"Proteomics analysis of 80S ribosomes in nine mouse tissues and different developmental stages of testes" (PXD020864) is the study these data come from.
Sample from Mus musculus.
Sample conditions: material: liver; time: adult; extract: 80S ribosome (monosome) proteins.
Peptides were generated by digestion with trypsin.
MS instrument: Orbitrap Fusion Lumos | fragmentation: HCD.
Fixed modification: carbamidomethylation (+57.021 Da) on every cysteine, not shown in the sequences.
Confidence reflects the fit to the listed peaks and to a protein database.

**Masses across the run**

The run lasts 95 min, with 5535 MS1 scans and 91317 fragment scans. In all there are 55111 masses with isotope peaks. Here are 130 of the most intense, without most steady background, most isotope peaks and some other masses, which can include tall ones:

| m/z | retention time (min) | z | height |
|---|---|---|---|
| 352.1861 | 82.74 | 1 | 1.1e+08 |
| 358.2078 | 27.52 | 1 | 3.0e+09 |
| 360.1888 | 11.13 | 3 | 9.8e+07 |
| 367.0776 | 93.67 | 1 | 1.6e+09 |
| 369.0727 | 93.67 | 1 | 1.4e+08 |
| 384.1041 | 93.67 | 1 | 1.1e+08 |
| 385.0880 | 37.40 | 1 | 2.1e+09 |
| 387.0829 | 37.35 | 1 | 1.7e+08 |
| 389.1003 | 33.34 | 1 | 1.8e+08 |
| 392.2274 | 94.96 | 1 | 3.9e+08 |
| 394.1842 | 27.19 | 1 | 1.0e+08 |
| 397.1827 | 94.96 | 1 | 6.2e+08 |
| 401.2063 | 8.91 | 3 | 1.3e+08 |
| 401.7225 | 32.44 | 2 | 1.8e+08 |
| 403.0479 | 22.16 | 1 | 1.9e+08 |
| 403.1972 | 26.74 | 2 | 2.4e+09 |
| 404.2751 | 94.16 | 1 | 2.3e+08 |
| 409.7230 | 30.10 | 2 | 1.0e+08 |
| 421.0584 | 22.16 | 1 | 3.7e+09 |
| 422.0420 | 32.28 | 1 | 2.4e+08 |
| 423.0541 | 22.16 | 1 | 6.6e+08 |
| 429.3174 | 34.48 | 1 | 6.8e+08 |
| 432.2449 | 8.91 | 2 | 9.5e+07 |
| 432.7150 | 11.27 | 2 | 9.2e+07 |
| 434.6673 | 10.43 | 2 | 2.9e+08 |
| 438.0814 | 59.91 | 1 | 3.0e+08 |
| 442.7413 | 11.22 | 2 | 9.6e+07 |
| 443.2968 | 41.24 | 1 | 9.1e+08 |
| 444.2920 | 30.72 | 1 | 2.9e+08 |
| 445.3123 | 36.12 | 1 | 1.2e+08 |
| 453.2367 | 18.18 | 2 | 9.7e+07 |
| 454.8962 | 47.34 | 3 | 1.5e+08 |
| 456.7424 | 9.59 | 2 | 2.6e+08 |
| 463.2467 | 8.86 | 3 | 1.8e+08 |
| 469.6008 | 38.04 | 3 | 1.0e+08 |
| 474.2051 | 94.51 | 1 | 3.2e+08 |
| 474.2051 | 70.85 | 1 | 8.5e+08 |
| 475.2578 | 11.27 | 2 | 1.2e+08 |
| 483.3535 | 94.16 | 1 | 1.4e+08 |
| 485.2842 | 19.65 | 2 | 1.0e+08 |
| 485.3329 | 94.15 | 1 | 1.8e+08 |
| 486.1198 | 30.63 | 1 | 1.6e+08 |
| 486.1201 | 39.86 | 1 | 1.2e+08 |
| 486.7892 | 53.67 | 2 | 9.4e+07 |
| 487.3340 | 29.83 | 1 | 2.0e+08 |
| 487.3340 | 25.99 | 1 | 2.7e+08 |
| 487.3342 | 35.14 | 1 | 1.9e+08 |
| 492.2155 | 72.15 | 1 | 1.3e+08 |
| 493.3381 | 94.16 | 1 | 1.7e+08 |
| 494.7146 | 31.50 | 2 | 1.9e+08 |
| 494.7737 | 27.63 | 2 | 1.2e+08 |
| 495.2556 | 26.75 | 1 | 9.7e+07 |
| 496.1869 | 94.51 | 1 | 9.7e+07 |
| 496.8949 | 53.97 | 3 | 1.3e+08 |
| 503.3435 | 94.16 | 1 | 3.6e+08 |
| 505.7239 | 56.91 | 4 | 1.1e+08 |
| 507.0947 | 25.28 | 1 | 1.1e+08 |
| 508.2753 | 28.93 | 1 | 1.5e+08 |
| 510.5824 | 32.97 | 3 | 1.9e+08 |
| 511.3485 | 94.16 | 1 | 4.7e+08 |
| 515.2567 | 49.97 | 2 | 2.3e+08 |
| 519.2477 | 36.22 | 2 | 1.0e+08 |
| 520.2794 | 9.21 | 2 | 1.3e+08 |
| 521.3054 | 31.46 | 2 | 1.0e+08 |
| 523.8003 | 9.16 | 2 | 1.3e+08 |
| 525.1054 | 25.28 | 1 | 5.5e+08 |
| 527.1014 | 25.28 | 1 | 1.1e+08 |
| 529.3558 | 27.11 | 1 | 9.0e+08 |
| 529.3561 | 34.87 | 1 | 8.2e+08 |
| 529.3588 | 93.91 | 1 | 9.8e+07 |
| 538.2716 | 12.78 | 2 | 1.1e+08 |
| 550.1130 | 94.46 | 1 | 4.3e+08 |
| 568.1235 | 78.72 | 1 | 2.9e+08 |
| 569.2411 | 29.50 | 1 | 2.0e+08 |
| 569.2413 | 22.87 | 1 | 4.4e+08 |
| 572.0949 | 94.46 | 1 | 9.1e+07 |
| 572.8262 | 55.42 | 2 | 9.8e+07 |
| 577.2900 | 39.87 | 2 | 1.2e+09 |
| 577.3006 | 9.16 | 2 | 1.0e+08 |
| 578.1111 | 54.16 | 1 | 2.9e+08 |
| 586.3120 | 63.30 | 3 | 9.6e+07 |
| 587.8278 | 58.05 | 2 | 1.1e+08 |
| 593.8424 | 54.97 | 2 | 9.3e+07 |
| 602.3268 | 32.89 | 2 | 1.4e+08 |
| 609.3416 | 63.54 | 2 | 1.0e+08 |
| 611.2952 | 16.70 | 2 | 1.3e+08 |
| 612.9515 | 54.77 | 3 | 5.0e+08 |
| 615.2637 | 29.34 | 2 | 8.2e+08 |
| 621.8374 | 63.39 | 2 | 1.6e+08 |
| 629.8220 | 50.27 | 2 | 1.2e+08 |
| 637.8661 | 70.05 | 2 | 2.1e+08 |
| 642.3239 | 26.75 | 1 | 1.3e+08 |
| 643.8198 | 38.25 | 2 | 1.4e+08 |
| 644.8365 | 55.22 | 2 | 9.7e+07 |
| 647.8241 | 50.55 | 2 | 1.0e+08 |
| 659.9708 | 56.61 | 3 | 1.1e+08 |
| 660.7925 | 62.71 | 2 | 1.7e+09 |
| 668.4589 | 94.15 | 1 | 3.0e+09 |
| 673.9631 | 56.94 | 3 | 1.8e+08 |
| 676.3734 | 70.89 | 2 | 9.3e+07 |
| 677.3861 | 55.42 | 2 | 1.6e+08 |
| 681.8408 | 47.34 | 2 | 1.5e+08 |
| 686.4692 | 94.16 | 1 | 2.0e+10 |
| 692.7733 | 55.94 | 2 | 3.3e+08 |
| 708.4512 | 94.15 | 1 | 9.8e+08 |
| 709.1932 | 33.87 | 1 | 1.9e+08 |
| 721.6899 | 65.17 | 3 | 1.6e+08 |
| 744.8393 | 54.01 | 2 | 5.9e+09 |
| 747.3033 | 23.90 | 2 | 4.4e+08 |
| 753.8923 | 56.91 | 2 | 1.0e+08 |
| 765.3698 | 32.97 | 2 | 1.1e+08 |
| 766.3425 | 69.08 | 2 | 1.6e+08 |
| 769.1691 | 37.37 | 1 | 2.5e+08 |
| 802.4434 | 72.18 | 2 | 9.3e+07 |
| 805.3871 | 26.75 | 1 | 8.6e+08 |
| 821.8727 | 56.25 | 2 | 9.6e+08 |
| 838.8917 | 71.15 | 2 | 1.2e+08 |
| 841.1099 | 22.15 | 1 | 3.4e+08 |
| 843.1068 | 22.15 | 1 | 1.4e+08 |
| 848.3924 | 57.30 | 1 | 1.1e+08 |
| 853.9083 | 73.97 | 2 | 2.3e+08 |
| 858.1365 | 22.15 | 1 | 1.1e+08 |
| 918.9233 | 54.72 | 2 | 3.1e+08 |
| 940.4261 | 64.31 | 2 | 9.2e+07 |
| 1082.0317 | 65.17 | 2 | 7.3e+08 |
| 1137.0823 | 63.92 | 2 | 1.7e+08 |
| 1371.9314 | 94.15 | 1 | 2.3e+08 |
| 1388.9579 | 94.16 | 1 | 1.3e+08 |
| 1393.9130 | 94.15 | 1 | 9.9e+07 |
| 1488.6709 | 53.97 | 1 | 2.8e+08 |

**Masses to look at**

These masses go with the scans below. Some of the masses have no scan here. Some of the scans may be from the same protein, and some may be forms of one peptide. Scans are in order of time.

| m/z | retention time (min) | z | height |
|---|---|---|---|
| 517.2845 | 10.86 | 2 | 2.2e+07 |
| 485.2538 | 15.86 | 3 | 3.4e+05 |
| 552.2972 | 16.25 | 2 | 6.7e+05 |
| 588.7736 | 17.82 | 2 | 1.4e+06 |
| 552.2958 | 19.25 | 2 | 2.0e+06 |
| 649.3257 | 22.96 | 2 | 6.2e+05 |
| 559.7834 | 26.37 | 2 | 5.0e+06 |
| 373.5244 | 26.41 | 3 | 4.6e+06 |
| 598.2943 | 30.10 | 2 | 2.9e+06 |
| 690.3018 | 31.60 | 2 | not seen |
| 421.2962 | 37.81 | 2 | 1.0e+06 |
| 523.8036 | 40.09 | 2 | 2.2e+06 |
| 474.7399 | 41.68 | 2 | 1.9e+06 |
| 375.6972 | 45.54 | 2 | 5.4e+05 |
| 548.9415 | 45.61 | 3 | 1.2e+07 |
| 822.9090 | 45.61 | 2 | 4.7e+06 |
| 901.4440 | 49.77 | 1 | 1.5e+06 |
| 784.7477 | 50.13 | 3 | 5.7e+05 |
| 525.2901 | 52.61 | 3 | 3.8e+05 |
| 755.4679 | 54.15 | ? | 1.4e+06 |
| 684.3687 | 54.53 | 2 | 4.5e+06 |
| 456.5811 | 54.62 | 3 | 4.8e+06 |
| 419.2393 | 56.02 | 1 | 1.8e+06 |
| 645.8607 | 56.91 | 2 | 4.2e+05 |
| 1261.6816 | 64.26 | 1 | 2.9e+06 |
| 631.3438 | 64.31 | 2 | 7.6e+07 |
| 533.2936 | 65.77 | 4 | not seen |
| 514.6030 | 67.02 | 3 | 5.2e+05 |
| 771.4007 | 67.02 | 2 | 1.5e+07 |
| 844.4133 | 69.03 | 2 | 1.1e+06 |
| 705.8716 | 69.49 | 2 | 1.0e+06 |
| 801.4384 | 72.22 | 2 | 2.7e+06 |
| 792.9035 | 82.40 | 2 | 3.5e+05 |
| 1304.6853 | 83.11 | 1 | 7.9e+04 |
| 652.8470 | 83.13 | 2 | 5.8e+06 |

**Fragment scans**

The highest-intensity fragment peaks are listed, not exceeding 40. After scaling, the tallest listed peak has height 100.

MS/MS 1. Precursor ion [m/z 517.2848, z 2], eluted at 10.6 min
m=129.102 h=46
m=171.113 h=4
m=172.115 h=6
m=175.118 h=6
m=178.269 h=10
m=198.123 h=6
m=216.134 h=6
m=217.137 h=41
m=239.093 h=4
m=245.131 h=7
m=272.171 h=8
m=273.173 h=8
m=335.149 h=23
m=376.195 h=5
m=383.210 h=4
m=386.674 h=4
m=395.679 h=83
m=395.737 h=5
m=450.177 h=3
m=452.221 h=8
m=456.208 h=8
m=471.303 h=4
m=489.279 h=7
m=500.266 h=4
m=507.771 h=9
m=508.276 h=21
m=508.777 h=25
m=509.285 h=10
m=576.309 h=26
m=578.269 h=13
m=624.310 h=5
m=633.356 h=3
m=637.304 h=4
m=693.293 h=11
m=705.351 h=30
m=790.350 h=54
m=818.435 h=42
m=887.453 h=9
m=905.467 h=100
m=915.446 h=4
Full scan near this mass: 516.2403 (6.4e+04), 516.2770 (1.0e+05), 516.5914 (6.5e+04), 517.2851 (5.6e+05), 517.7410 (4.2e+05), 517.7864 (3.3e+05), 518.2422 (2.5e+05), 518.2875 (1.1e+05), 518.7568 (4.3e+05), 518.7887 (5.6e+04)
Peptide: KSLESINSR
Chance of being right: 99%
Protein: Large ribosomal subunit protein eL30 (Rpl30, P62889)
Annotation:
175.118: y1
198.123: b2-H2O
216.134: b2
376.195: y3
489.279: y4
508.276: precursor-H2O++
508.777: precursor-NH3++
576.309: y5
705.351: y6
818.435: y7
887.453: y8-H2O
905.467: y8

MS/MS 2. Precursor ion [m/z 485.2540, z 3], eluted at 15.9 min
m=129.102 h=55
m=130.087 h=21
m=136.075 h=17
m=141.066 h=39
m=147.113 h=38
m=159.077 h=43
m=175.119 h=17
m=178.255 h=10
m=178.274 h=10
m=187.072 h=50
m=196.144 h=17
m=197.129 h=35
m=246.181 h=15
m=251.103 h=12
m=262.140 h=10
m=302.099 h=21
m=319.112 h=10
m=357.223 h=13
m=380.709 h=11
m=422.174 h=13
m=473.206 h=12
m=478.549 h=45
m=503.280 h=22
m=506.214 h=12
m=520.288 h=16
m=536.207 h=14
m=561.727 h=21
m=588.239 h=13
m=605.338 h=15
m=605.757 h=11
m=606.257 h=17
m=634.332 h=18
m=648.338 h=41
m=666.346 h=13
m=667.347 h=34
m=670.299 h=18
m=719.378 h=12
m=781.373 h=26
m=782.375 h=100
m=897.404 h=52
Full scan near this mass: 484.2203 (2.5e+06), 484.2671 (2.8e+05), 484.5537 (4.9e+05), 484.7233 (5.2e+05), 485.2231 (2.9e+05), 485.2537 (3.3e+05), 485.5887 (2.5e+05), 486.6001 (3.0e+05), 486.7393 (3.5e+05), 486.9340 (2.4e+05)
Peptide: RLSYNTASNK[Carbamyl]TR
Chance of being right: 35%
Protein: Large ribosomal subunit protein eL34 (Rpl34, Q9D1R9), if the peptide is right
Annotation:
136.075: immonium Y
175.119: y1
357.223: b3
520.288: b4
634.332: b5
648.338: y5
719.378: y6

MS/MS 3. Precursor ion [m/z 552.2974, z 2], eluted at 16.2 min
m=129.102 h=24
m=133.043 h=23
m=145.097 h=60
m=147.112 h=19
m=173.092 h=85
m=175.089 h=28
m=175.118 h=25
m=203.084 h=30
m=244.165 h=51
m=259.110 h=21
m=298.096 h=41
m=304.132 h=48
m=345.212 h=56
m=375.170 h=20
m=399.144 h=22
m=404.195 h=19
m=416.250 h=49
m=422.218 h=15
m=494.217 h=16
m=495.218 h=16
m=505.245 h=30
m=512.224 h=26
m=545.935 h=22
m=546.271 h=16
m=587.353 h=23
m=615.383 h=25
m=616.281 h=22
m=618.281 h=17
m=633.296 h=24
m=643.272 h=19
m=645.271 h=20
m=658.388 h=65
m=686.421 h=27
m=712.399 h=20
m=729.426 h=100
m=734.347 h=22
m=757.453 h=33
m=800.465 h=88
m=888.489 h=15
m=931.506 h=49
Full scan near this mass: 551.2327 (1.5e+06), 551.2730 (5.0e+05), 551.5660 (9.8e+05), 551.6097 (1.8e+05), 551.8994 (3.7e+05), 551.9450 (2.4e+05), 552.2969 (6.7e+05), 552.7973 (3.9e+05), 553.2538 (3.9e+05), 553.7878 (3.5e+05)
Peptide: TAMAAAK[Carbamyl]APTK
Chance of being right: 90%
Protein: Large ribosomal subunit protein eL24 (Rpl24, Q8BP67)
Annotation:
129.102: y1-H2O
145.097: a2
147.112: y1
173.092: b2
175.089: int(AM-CO)
203.084: int(AM)
304.132: b3
345.212: y3
375.170: b4
416.250: y4
587.353: y5
658.388: y6
712.399: y7-NH3
729.426: y7
800.465: y8
931.506: y9

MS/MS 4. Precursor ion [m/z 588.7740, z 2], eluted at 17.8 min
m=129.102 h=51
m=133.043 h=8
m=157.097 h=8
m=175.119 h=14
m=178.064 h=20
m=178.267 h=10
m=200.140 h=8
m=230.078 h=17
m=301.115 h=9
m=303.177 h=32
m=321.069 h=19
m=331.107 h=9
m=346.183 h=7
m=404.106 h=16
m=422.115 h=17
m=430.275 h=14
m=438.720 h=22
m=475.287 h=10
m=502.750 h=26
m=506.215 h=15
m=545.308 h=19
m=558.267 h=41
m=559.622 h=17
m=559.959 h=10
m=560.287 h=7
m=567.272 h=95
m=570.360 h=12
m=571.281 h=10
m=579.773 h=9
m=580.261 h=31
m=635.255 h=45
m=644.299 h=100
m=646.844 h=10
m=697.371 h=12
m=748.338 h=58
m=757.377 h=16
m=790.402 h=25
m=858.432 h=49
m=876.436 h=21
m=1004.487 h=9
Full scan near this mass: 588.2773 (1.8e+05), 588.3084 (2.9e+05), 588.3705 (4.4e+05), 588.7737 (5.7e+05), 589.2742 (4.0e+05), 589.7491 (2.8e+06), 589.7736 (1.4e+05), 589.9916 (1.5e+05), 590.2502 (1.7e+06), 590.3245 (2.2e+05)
Peptide: [Carbamyl]-EGAKLECGGGR
Chance of being right: 85%
Protein: Aldehyde dehydrogenase 1A1 (Aldh1a1, P24549) (or a close relative)
Annotation:
133.043: immonium C(cam)
175.119: y1
230.078: b2
301.115: b3
346.183: y4
438.720: y8++
502.750: y10++
506.215: y5
579.773: precursor-H2O++
580.261: precursor-NH3++
635.255: y6
748.338: y7
858.432: y8-H2O
876.436: y8
1004.487: y10

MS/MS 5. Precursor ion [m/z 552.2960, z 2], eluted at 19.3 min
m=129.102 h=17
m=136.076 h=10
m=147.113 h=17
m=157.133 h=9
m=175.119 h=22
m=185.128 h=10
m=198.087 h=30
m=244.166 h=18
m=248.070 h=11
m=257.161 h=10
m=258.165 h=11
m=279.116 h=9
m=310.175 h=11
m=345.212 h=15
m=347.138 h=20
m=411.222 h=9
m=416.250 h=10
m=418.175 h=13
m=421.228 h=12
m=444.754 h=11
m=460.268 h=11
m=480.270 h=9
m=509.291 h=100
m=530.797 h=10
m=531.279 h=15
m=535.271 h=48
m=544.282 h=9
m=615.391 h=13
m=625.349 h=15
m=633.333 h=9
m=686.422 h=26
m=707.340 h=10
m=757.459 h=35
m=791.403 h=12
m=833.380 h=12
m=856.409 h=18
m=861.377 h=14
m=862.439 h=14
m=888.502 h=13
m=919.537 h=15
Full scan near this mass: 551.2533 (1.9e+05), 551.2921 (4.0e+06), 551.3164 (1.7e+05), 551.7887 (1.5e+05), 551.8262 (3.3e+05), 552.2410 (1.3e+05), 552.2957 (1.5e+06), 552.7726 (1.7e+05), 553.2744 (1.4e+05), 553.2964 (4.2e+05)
The same precursor as scan 3, but 3 min later. A modification may sit on another residue here, which would move the fragments between the two sites. Recurring here: scan 3's y1, y3 and y4.
Peptide: [Carbamyl]-TAMAAAKAPTK
Chance of being right: 90%
Protein: Large ribosomal subunit protein eL24 (Rpl24, Q8BP67)
Annotation:
129.102: y1-H2O
147.113: y1
198.087: b2-H2O
345.212: y3
347.138: b3
416.250: y4
418.175: b4
444.754: y9++
480.270: y10++
615.391: y6
686.422: y7
757.459: y8
888.502: y9

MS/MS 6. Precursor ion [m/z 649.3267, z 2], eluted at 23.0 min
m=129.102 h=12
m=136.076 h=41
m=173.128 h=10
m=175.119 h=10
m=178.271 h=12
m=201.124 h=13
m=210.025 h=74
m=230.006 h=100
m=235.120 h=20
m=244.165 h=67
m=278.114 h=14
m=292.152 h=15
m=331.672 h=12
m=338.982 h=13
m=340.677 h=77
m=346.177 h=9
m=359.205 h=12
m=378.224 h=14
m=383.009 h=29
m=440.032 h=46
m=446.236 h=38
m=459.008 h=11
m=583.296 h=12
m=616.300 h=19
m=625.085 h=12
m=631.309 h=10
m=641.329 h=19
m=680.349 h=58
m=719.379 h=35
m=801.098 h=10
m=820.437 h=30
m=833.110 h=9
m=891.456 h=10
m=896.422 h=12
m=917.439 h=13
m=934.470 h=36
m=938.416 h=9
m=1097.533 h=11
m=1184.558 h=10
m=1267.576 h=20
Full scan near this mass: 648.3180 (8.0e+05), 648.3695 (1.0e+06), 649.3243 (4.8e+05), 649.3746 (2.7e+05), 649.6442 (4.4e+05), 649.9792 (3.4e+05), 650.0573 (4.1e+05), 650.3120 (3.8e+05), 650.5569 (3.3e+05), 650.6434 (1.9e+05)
Peptide: LSYNTASNK[Carbamyl]TR
Chance of being right: 85%
Protein: Large ribosomal subunit protein eL34 (Rpl34, Q9D1R9)
Annotation:
136.076: immonium Y
173.128: a2
175.119: y1
201.124: b2
346.177: b3-H2O
719.379: y6
917.439: y8-NH3
934.470: y8
1097.533: y9
1184.558: y10

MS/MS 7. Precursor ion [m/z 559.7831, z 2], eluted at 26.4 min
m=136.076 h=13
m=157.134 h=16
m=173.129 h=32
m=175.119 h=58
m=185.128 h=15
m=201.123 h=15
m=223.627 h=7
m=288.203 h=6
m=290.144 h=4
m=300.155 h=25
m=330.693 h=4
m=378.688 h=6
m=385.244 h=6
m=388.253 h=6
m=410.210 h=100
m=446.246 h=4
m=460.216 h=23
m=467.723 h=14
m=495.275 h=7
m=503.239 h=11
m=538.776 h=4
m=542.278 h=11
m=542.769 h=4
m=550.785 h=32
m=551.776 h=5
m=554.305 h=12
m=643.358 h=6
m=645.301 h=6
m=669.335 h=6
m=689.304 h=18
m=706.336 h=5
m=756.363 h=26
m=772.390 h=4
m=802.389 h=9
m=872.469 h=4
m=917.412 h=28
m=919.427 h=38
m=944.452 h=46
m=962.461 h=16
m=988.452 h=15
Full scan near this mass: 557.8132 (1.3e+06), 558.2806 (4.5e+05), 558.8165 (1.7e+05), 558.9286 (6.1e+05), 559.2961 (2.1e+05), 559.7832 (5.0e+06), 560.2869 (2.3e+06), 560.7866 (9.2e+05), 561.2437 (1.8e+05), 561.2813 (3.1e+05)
Peptide: LADLMERDR
Chance of being right: 99%
Protein: Aldehyde dehydrogenase 1A1 (Aldh1a1, P24549) (or a close relative)
Annotation:
157.134: a2
175.119: y1
185.128: b2
290.144: y2
300.155: b3
410.210: y6++
446.246: y3
467.723: y7++
503.239: y8++
550.785: precursor-H2O++
689.304: y5-NH3
706.336: y5
802.389: y6-NH3
917.412: y7-NH3
944.452: b8
988.452: y8-NH3

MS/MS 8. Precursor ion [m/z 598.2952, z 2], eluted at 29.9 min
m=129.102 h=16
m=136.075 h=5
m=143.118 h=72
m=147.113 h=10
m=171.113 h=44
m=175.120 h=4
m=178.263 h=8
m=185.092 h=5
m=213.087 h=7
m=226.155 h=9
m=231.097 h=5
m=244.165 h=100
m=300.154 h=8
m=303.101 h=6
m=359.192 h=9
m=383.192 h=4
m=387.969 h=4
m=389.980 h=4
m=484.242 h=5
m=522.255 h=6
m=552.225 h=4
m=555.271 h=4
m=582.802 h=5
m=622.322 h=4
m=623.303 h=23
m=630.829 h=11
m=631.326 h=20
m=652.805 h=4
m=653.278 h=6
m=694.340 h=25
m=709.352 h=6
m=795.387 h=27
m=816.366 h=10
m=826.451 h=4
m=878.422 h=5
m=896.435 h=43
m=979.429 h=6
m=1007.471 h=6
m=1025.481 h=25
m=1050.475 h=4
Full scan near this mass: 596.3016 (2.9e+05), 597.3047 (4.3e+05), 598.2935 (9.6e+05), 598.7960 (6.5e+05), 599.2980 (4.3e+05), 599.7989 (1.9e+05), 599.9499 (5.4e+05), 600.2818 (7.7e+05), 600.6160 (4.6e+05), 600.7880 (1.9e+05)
Peptide: GLETTATYDPK
Chance of being right: 99%
Protein: Peroxisomal acyl-coenzyme A oxidase 1 (Acox1, Q9R0H0)
Annotation:
129.102: y1-H2O
136.075: immonium Y
143.118: a2
147.113: y1
171.113: b2
185.092: int(DP-CO)
213.087: int(DP)
226.155: y2-H2O
231.097: int(ET)
244.165: y2
300.154: b3
359.192: y3
383.192: b4-H2O
484.242: b5-H2O
522.255: y4
555.271: b6-H2O
623.303: y5
694.340: y6
795.387: y7
878.422: y8-H2O
896.435: y8
1007.471: y9-H2O
1025.481: y9

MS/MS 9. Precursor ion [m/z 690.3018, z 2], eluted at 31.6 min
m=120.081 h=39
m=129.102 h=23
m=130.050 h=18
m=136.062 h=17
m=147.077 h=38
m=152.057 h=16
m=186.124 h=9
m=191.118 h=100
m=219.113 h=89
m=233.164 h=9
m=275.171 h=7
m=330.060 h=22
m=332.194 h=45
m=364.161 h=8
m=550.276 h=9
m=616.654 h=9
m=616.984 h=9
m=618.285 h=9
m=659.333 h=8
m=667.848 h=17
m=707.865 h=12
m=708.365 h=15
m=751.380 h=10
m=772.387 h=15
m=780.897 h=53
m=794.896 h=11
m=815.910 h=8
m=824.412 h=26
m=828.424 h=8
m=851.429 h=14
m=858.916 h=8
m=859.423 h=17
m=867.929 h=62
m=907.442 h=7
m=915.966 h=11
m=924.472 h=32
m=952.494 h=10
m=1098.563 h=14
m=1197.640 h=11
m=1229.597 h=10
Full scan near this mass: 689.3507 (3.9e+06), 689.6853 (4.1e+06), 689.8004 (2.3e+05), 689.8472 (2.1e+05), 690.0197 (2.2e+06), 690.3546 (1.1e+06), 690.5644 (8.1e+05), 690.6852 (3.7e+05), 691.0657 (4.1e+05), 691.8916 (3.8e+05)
Peptide: unknown

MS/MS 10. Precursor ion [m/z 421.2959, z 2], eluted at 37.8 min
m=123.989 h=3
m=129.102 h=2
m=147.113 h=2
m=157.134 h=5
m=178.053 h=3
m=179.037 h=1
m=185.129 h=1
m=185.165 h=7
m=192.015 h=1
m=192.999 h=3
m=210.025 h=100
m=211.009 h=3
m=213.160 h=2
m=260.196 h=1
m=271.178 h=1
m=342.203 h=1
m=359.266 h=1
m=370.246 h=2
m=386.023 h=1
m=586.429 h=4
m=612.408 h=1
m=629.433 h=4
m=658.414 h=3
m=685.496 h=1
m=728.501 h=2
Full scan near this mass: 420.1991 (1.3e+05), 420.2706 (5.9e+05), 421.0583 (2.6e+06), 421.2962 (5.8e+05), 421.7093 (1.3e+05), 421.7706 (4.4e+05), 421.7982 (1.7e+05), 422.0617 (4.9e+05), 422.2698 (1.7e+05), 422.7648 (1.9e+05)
Peptide: IVVK[Carbamyl]VLK
Chance of being right: 40%
Protein: Large ribosomal subunit protein eL34 (Rpl34, Q9D1R9) (or a close relative), if the peptide is right
Annotation:
129.102: y1-H2O
147.113: y1
185.165: a2
213.160: b2
260.196: y2
359.266: y3
612.408: y5-NH3
629.433: y5
728.501: y6

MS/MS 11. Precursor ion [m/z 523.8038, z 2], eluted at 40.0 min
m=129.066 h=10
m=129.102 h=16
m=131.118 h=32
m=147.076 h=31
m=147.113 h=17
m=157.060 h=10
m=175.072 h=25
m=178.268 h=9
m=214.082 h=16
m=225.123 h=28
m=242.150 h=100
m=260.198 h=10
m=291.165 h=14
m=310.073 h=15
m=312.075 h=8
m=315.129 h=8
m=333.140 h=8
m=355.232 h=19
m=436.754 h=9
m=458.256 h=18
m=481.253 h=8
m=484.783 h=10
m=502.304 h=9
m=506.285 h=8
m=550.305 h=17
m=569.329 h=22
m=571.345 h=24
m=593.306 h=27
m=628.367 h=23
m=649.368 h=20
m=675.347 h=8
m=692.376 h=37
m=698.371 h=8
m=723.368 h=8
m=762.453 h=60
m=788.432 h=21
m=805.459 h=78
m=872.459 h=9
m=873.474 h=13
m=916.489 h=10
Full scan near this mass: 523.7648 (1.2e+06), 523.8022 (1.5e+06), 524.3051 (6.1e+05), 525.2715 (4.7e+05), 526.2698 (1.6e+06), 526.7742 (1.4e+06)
Peptide: LQLVMK[Carbamyl]SGK
Chance of being right: 90%
Protein: Large ribosomal subunit protein eL30 (Rpl30, P62889)
Annotation:
129.102: y1-H2O
147.113: y1
225.123: b2-NH3
242.150: b2
291.165: y3
355.232: b3
458.256: y8-H2O++
593.306: y5
675.347: y6-NH3
692.376: y6
788.432: y7-NH3
805.459: y7
916.489: y8-NH3

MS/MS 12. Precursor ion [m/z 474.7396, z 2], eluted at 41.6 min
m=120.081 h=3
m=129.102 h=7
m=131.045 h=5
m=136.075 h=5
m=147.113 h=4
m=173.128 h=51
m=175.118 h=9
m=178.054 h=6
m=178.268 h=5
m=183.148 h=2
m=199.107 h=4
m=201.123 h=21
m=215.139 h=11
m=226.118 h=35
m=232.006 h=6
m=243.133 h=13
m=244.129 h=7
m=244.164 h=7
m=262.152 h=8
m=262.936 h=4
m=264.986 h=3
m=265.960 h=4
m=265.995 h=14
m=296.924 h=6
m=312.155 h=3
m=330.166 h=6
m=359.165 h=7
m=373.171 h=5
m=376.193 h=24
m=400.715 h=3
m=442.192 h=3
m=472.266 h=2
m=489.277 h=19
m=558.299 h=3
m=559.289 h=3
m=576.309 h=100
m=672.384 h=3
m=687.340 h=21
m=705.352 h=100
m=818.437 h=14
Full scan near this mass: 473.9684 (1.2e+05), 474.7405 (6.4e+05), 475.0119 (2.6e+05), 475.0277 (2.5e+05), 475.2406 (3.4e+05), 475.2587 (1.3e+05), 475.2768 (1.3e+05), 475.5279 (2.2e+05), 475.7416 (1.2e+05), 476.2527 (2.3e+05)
Relative to scan 1, the neutral mass is about 85.09 Da lighter. Shared peaks include that scan's y1, y3, y4, y5, y6 and y7. Shifted by that mass: that scan's b2 to 131.045 (b1 here).
Peptide: [Carbamyl]-SLESINSR
Chance of being right: 90%
Protein: Large ribosomal subunit protein eL30 (Rpl30, P62889)
Annotation:
131.045: b1
173.128: int(SI-CO)
175.118: y1
201.123: int(SI)
215.139: int(LE-CO)
226.118: b2-H2O
243.133: int(LE)
244.129: b2
262.152: y2
312.155: int(LES-H2O)
330.166: int(LES)
359.165: y3-NH3
373.171: b3
376.193: y3
400.715: y7-H2O++
442.192: b4-H2O
489.277: y4
558.299: y5-H2O
576.309: y5
705.352: y6
818.437: y7

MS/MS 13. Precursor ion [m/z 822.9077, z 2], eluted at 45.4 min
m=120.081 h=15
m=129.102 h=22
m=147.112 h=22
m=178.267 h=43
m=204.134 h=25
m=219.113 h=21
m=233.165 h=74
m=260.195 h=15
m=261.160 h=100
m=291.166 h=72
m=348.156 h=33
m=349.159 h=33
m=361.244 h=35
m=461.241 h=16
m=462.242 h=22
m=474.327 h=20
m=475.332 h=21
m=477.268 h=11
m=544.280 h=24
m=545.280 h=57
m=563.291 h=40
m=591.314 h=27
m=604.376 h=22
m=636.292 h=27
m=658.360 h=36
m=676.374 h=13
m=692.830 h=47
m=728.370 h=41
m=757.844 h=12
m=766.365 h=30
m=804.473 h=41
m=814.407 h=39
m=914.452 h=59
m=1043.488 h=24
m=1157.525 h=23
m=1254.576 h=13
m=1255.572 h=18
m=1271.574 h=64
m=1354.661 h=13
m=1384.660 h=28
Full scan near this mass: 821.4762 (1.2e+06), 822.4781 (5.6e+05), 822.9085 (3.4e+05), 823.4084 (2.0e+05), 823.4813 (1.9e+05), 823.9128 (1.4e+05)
Peptide: IFINNEWHNSVSGK
Chance of being right: 99%
Protein: Aldehyde dehydrogenase 1A1 (Aldh1a1, P24549)
Annotation:
120.081: immonium F
129.102: y1-H2O
147.112: y1
204.134: y2
233.165: a2
261.160: b2
291.166: y3
477.268: y5
591.314: y6
636.292: y11++
692.830: y12++
728.370: y7
757.844: y13-NH3++
766.365: y13++
814.407: precursor-NH3++
914.452: y8
1043.488: y9
1157.525: y10
1255.572: b10
1271.574: y11
1354.661: b11
1384.660: y12

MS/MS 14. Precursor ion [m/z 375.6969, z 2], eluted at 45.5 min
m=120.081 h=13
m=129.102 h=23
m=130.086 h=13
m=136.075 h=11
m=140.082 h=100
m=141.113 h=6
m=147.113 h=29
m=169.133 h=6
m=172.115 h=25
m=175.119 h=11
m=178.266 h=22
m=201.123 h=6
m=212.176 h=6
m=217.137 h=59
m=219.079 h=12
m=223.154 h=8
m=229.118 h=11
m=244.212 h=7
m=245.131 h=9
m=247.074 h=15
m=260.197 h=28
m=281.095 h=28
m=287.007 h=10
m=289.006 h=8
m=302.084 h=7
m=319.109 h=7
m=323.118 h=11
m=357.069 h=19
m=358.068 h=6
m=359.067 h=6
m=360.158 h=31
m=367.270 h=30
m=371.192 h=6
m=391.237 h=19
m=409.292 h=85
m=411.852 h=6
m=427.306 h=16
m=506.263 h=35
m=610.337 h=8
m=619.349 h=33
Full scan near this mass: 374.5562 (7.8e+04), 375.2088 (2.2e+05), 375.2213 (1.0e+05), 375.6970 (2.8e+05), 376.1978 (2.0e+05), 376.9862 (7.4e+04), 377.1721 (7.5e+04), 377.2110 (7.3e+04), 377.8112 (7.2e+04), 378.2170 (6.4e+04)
Peptide: none found

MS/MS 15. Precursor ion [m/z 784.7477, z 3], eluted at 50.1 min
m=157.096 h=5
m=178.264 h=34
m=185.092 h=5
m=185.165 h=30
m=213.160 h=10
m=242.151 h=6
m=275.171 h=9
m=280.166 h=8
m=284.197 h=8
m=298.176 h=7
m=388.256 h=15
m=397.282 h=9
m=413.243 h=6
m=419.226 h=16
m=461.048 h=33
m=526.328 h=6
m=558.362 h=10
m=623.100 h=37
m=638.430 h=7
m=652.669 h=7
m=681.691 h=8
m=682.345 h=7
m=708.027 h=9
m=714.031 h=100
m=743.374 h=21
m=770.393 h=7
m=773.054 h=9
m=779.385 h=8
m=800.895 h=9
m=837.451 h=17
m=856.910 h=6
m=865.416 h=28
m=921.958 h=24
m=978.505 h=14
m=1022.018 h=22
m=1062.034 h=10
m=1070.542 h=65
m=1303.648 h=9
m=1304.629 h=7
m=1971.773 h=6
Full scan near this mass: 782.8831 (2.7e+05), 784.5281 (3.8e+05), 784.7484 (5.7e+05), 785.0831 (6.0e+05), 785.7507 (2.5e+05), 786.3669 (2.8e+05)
Peptide: LVPSLLEDKEYLDHQSGRPR
Chance of being right: 90%
Protein: Glycine N-acyltransferase-like protein (Gm4952, Q5FW57)
Annotation:
157.096: int(PS-CO)
185.092: int(PS)
185.165: a2
213.160: b2
280.166: int(PSL-H2O)
298.176: int(PSL)
419.226: y7++
714.031: y18+++
800.895: y13++
837.451: y7
856.910: y14-NH3++
865.416: y14++
921.958: y15++
978.505: y16++
1022.018: y17++
1062.034: y18-NH3++
1070.542: y18++

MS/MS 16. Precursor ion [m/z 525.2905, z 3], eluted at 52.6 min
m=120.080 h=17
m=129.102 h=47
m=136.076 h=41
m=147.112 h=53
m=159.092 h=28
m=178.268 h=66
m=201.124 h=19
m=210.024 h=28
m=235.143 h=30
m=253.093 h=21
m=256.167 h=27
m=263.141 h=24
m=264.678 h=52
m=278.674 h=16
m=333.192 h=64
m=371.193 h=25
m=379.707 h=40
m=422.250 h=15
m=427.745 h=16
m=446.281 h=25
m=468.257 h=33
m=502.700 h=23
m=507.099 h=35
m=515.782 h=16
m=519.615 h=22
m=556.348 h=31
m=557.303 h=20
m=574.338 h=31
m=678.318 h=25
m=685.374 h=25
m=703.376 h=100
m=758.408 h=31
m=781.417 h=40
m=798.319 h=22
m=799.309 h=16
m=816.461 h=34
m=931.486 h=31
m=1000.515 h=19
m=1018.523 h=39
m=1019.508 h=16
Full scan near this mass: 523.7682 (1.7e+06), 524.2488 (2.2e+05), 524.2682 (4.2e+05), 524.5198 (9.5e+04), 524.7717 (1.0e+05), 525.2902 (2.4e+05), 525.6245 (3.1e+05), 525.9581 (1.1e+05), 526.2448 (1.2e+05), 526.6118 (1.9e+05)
Peptide: KKEAVSDLEQLWK
Chance of being right: 99%
Protein: Signal recognition particle subunit SRP72 (Srp72, F8VQC1)
Annotation:
129.102: b2++
147.112: y1
159.092: immonium W
278.674: b5++
333.192: y2
371.193: b7-NH3++
379.707: b7++
446.281: y3
519.615: precursor-NH3+++
556.348: b5
557.303: y4-NH3
574.338: y4
685.374: y5-H2O
703.376: y5
758.408: b7
816.461: y6
931.486: y7
1000.515: b9
1018.523: y8

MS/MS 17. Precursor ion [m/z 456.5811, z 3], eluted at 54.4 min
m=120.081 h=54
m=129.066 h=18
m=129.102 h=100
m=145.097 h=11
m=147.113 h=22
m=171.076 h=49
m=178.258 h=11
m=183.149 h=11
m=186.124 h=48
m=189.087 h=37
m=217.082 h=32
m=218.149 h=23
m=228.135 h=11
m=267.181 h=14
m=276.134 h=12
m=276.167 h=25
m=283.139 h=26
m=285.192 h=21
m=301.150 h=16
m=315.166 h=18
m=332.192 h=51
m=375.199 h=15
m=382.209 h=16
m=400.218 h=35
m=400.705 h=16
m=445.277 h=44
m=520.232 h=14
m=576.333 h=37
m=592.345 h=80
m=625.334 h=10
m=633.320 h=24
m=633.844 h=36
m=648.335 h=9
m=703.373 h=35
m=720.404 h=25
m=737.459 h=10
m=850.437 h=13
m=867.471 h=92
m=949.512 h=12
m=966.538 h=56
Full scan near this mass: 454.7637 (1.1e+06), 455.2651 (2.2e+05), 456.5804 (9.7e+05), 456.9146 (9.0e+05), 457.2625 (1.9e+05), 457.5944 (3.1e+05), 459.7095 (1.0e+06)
Peptide: TDGKVFQFLNAK
Chance of being right: 99%
Protein: Large ribosomal subunit protein eL24 (Rpl24, Q8BP67)
Annotation:
120.081: immonium F
129.102: y1-H2O
147.113: y1
186.124: int(GK)
189.087: a2
217.082: b2
218.149: y2
228.135: int(LN)
276.134: int(FQ)
285.192: int(GKV)
301.150: int(DGK)
315.166: y3-NH3
332.192: y3
375.199: int(VFQ)
400.218: int(DGKV)
445.277: y4
576.333: y10++
592.345: y5
625.334: y11-NH3++
633.844: y11++
648.335: b6
703.373: y6-NH3
720.404: y6
850.437: y7-NH3
867.471: y7
949.512: y8-NH3
966.538: y8

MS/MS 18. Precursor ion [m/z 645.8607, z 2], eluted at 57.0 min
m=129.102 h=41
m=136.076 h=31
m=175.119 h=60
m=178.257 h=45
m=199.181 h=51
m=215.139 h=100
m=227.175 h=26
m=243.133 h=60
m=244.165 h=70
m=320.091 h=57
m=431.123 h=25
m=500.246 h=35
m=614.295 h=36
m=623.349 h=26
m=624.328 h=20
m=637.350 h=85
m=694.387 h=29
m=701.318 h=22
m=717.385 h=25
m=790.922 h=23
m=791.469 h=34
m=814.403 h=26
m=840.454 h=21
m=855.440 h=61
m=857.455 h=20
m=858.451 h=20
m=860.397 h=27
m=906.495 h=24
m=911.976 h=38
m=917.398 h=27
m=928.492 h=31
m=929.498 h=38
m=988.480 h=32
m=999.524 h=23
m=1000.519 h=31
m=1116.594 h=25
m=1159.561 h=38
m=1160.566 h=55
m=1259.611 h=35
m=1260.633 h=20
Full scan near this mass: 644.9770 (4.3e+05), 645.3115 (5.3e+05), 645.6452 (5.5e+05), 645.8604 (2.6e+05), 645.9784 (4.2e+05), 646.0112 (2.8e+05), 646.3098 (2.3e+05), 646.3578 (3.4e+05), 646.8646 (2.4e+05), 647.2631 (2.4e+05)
Peptide: RLDDNLLYLR
Chance of being right: 99%
Protein: Large ribosomal subunit protein bL19m (Mrpl19, Q9D338)
Annotation:
136.076: immonium Y
175.119: y1
500.246: b4
614.295: b5
637.350: precursor-NH3++
791.469: y6
840.454: b7
906.495: y7
1116.594: b9

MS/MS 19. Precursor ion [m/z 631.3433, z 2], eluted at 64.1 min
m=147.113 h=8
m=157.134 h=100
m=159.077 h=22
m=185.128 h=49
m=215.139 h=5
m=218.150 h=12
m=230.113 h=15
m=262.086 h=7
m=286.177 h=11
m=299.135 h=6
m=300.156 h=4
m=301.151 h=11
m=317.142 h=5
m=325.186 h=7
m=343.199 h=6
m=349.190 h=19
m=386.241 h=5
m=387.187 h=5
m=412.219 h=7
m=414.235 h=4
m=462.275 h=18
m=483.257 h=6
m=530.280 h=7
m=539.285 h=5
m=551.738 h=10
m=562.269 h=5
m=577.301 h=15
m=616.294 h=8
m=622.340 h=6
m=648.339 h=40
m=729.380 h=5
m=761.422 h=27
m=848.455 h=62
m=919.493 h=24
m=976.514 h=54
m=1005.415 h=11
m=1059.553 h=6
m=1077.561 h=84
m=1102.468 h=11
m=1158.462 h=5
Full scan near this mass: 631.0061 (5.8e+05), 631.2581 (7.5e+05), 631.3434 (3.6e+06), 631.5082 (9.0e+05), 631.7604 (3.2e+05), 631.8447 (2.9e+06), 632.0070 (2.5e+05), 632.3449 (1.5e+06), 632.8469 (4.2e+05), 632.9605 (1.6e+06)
Peptide: AITGASLADIMAK
Chance of being right: 99%
Protein: Large ribosomal subunit protein eL24 (Rpl24, Q8BP67)
Annotation:
147.113: y1
157.134: a2
159.077: int(TG)
185.128: b2
215.139: int(IT)
218.150: y2
230.113: int(TGA)
286.177: b3
300.156: int(LAD)
325.186: b4-H2O
343.199: b4
349.190: y3
386.241: a5
387.187: int(SLAD)
414.235: b5
462.275: y4
483.257: b6-H2O
530.280: y11-H2O++
539.285: y11++
577.301: y5
622.340: precursor-H2O++
648.339: y6
761.422: y7
848.455: y8
919.493: y9
976.514: y10
1059.553: y11-H2O
1077.561: y11

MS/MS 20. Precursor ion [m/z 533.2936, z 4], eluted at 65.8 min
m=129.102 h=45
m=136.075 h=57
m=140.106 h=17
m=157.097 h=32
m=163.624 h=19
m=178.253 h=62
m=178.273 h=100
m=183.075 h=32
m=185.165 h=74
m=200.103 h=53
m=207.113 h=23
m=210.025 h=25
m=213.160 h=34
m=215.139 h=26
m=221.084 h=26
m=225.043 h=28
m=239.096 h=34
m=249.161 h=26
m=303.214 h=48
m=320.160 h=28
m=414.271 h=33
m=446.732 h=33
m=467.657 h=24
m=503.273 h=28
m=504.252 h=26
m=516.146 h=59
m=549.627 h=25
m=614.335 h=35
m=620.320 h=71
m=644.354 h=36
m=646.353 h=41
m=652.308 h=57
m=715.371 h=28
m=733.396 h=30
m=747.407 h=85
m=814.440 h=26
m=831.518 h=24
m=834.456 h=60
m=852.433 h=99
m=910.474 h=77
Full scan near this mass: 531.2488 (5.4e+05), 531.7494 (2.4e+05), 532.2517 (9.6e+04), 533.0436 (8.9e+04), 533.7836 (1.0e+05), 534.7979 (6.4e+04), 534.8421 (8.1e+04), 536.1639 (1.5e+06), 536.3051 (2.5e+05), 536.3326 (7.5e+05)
Peptide: AQGLISHIIYAQTLAMDKR via the M+1 peak
Chance of being right: 90%
Protein: Glycine N-acyltransferase-like protein (Gm4952, Q5FW57)
Annotation:
136.075: immonium Y
183.075: b2-NH3
200.103: b2
303.214: y2
549.627: y14+++
620.320: y5
646.353: y11-H2O++
733.396: y6
834.456: y7

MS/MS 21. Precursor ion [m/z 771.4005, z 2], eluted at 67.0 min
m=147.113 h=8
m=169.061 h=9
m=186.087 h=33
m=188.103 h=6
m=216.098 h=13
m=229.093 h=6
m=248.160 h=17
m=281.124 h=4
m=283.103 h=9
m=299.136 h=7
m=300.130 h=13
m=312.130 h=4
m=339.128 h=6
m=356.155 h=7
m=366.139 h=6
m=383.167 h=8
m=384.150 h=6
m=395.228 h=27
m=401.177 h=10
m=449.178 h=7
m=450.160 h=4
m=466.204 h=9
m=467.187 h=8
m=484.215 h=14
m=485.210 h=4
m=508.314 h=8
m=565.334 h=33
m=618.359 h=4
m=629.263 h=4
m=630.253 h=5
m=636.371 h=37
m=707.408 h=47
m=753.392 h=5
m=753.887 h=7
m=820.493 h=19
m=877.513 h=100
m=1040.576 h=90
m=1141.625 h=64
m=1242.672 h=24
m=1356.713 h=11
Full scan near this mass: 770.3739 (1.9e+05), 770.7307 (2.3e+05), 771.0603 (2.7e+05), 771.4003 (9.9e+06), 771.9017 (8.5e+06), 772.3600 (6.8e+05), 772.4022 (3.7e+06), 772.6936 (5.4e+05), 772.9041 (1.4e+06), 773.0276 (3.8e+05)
Peptide: ANNTTYGLAAGLFTK
Chance of being right: 99%
Protein: Aldehyde dehydrogenase 1A1 (Aldh1a1, P24549)
Annotation:
147.113: y1
169.061: b2-NH3
186.087: b2
188.103: int(NT-CO)
216.098: int(NT)
229.093: int(NN)
248.160: y2
283.103: b3-NH3
300.130: b3
383.167: b4-H2O
384.150: b4-NH3
395.228: y3
401.177: b4
484.215: b5-H2O
508.314: y4
565.334: y5
618.359: y6-H2O
636.371: y6
707.408: y7
820.493: y8
877.513: y9
1040.576: y10
1141.625: y11
1242.672: y12
1356.713: y13

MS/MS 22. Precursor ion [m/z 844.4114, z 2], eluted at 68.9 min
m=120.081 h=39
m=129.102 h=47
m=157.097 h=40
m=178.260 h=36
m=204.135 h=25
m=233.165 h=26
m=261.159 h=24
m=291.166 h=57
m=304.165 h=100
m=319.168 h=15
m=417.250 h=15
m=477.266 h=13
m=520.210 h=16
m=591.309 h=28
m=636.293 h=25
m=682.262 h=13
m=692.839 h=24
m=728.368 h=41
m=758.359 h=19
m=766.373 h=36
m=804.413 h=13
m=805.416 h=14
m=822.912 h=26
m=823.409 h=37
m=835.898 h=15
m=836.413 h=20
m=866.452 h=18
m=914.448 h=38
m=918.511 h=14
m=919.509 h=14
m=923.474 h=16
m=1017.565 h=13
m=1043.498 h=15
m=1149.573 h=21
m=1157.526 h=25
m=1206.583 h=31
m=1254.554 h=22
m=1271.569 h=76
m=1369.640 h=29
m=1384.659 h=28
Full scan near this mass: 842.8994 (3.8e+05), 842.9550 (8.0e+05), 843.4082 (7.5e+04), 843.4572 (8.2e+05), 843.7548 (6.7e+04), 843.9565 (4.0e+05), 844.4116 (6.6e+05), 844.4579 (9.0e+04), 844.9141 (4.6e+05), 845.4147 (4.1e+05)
Against scan 13, the neutral mass is about 43.01 Da heavier. The peaks in common include scan 13's y8, y9, y10, y11, y11++, y12, y12++ and y13++. Shifted by that mass: scan 13's b2 to 304.165.
Peptide: [Carbamyl]-IFINNEWHNSVSGK
Chance of being right: 85%
Protein: Aldehyde dehydrogenase 1A1 (Aldh1a1, P24549)
Annotation:
120.081: immonium F
129.102: a1
157.097: b1
204.135: y2
233.165: int(FI-CO)
261.159: int(FI)
291.166: y3
304.165: b2
417.250: b3
477.266: y5
591.309: y6
636.293: y11++
692.839: y12++
728.368: y7
766.373: y13++
835.898: precursor-NH3++
914.448: y8
1043.498: y9
1157.526: y10
1254.554: y11-NH3
1271.569: y11
1384.659: y12

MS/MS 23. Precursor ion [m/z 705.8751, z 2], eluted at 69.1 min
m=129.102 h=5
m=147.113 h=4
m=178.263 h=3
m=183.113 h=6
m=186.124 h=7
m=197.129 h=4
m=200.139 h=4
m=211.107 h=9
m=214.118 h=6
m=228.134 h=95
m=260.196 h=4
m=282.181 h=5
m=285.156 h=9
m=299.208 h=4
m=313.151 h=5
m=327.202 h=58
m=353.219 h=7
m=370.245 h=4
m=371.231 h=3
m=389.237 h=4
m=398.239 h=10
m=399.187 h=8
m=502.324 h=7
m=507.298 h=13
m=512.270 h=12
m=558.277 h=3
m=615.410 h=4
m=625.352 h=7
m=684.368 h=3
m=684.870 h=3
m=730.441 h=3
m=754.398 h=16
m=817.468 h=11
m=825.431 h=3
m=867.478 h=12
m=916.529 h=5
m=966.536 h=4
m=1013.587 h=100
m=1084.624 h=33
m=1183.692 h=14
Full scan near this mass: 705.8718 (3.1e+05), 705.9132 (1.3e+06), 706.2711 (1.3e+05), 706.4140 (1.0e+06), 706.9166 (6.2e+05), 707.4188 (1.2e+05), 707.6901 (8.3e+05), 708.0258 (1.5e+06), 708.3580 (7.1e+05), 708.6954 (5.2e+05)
Peptide: [Carbamyl]-TDGKVFQFLNAK
Chance of being right: 25%
Could also be: TDGK[Carbamyl]VFQFLNAK, probability 15%
Protein: Large ribosomal subunit protein eL24 (Rpl24, Q8BP67), if the peptide is right
Annotation for the first candidate:
129.102: y1-H2O
147.113: y1
200.139: y2-H2O
867.478: y7
966.536: y8

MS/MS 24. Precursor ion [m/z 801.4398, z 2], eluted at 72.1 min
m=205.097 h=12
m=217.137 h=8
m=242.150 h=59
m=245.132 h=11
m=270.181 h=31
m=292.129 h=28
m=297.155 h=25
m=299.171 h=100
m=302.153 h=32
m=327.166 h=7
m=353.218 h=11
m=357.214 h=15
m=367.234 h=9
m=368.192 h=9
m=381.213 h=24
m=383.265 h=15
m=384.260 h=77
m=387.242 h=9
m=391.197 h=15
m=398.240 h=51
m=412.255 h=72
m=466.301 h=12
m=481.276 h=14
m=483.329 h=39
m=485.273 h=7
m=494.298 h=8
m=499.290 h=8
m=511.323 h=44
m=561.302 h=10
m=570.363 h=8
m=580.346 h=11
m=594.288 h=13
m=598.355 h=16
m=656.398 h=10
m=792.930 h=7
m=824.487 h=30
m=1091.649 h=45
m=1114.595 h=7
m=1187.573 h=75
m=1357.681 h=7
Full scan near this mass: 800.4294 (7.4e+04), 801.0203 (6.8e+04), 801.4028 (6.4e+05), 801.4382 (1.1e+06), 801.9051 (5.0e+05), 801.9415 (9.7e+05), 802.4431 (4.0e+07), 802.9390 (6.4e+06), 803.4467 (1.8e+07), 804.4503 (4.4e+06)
Peptide: DRLLLATMEALNGGK
Chance of being right: 60%
Protein: Aldehyde dehydrogenase 1A1 (Aldh1a1, P24549), if the peptide is right
Annotation:
368.192: b3-NH3
481.276: b4-NH3
792.930: precursor-NH3++
1114.595: b10

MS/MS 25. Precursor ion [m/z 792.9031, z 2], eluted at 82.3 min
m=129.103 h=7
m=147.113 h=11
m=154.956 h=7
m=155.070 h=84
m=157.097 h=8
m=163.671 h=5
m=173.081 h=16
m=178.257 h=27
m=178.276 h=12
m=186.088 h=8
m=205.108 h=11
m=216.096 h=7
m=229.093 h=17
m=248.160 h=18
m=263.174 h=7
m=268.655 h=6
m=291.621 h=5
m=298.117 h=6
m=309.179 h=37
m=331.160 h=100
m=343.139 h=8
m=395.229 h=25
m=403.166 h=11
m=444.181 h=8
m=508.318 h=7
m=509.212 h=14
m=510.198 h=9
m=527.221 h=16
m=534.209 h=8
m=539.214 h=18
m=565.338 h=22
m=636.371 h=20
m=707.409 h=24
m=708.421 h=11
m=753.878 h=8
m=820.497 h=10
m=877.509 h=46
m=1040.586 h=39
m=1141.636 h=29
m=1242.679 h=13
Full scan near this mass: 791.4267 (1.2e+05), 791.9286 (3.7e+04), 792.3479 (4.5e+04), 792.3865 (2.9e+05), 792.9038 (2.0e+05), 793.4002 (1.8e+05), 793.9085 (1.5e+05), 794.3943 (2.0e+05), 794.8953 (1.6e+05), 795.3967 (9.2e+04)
Compared with scan 21, this peptide measures about 43.01 Da heavier. Recurring here: that scan's y5, y6, y7, y8, y9, y10, y11 and y12. Moved by the same mass: that scan's b2 to 229.093, b3 to 343.139, b4 to 444.181.
Peptide: [Carbamyl]-ANNTTYGLAAGLFTK
Chance of being right: 85%
Protein: Aldehyde dehydrogenase 1A1 (Aldh1a1, P24549)
Annotation:
129.103: y1-H2O
147.113: y1
229.093: b2
248.160: y2
343.139: b3
395.229: y3
444.181: b4
508.318: y4
527.221: b5-H2O
565.338: y5
636.371: y6
707.409: y7
820.497: y8
877.509: y9
1040.586: y10
1141.636: y11
1242.679: y12

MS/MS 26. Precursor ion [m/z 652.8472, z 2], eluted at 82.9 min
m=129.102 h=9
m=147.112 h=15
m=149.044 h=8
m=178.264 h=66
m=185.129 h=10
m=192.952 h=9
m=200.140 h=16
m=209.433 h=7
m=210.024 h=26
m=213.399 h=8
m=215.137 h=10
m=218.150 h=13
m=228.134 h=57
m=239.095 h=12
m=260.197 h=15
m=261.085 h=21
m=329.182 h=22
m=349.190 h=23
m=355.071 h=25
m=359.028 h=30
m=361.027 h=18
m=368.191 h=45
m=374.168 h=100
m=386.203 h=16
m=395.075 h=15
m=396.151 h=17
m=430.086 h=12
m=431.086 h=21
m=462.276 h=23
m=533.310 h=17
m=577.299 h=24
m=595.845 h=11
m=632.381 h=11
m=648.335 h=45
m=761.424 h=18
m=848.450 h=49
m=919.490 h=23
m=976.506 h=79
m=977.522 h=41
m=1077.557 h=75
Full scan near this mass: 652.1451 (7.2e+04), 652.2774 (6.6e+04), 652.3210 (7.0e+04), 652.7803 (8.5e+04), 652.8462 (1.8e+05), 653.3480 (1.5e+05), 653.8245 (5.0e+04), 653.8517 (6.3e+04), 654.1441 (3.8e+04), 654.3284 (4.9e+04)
Against scan 19, this peptide measures about 43.01 Da heavier. Recurring here: scan 19's y4, y5, y6, y7, y8, y9, y10 and y11. Moved by the same mass: that scan's b2 to 228.134, b3 to 329.182, b4 to 386.203.
Peptide: [Carbamyl]-AITGASLADIMAK
Chance of being right: 85%
Protein: Large ribosomal subunit protein eL24 (Rpl24, Q8BP67)
Annotation:
129.102: y1-H2O
147.112: y1
185.129: int(LA)
200.140: a2
215.137: int(IT)
218.150: y2
228.134: b2
329.182: b3
349.190: y3
368.191: b4-H2O
386.203: b4
462.276: y4
577.299: y5
648.335: y6
761.424: y7
848.450: y8
919.490: y9
976.506: y10
1077.557: y11

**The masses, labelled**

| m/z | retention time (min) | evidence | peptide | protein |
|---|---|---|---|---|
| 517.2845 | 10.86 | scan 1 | KSLESINSR | Rpl30 |
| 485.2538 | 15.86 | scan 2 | RLSYNTASNK[Carbamyl]TR (only a guess) | Rpl34, if the peptide is right |
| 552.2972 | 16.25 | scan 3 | TAMAAAK[Carbamyl]APTK | Rpl24 |
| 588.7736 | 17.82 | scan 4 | [Carbamyl]-EGAKLECGGGR | Aldh1a1 (or a close relative) |
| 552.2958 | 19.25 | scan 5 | [Carbamyl]-TAMAAAKAPTK | Rpl24 |
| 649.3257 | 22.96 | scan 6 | LSYNTASNK[Carbamyl]TR | Rpl34 |
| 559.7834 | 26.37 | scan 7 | LADLMERDR | Aldh1a1 (or a close relative) |
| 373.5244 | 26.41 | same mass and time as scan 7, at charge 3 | LADLMERDR | Aldh1a1 (or a close relative) |
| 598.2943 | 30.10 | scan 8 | GLETTATYDPK | Acox1 |
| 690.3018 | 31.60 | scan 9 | unknown | - |
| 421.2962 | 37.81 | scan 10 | IVVK[Carbamyl]VLK (only a guess) | Rpl34 (or a close relative), if the peptide is right |
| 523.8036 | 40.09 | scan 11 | LQLVMK[Carbamyl]SGK | Rpl30 |
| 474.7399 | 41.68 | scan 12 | [Carbamyl]-SLESINSR | Rpl30 |
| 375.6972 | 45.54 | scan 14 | unknown | - |
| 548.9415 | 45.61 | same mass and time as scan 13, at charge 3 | IFINNEWHNSVSGK | Aldh1a1 |
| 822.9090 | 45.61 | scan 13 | IFINNEWHNSVSGK | Aldh1a1 |
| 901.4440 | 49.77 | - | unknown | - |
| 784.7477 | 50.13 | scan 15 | LVPSLLEDKEYLDHQSGRPR | Gm4952 |
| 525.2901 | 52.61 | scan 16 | KKEAVSDLEQLWK | Srp72 |
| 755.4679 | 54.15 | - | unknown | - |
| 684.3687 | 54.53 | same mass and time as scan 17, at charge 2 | TDGKVFQFLNAK | Rpl24 |
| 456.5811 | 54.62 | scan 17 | TDGKVFQFLNAK | Rpl24 |
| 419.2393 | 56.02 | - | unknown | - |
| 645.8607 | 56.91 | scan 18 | RLDDNLLYLR | Mrpl19 |
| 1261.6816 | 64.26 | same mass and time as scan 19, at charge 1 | AITGASLADIMAK | Rpl24 |
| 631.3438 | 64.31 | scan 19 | AITGASLADIMAK | Rpl24 |
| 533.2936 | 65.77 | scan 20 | AQGLISHIIYAQTLAMDKR via the M+1 peak | Gm4952 |
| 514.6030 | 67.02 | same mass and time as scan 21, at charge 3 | ANNTTYGLAAGLFTK | Aldh1a1 |
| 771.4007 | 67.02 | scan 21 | ANNTTYGLAAGLFTK | Aldh1a1 |
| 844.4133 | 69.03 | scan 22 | [Carbamyl]-IFINNEWHNSVSGK | Aldh1a1 |
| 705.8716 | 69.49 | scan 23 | [Carbamyl]-TDGKVFQFLNAK (only a guess) | Rpl24, if the peptide is right |
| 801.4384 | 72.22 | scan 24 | DRLLLATMEALNGGK (uncertain) | Aldh1a1, if the peptide is right |
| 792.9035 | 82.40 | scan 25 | [Carbamyl]-ANNTTYGLAAGLFTK | Aldh1a1 |
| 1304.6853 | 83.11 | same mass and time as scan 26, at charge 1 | [Carbamyl]-AITGASLADIMAK | Rpl24 |
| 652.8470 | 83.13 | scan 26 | [Carbamyl]-AITGASLADIMAK | Rpl24 |

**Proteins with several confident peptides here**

- Scans 1, 11 and 12: 3 peptides of Large ribosomal subunit protein eL30 (Rpl30, P62889). These scans cover residues 9-26 of its 115 residues.
- Scans 3, 5, 17, 19 and 26: 3 peptides of Large ribosomal subunit protein eL24 (Rpl24, Q8BP67). These scans cover residues 24-35, 81-93 and 125-135 of its 157 residues. Scan 23 may belong here too.
- Scans 4, 7, 13, 21, 22 and 25: 4 peptides of Aldehyde dehydrogenase 1A1 (Aldh1a1, P24549). These scans cover residues 23-36, 92-100, 364-374 and 421-435 of its 501 residues. 2 of the peptides could also come from a close relative. Scan 24 may belong here too.
- Scans 15 and 20: 2 peptides of Glycine N-acyltransferase-like protein (Gm4952, Q5FW57). These scans cover residues 142-161 and 239-257 of its 296 residues.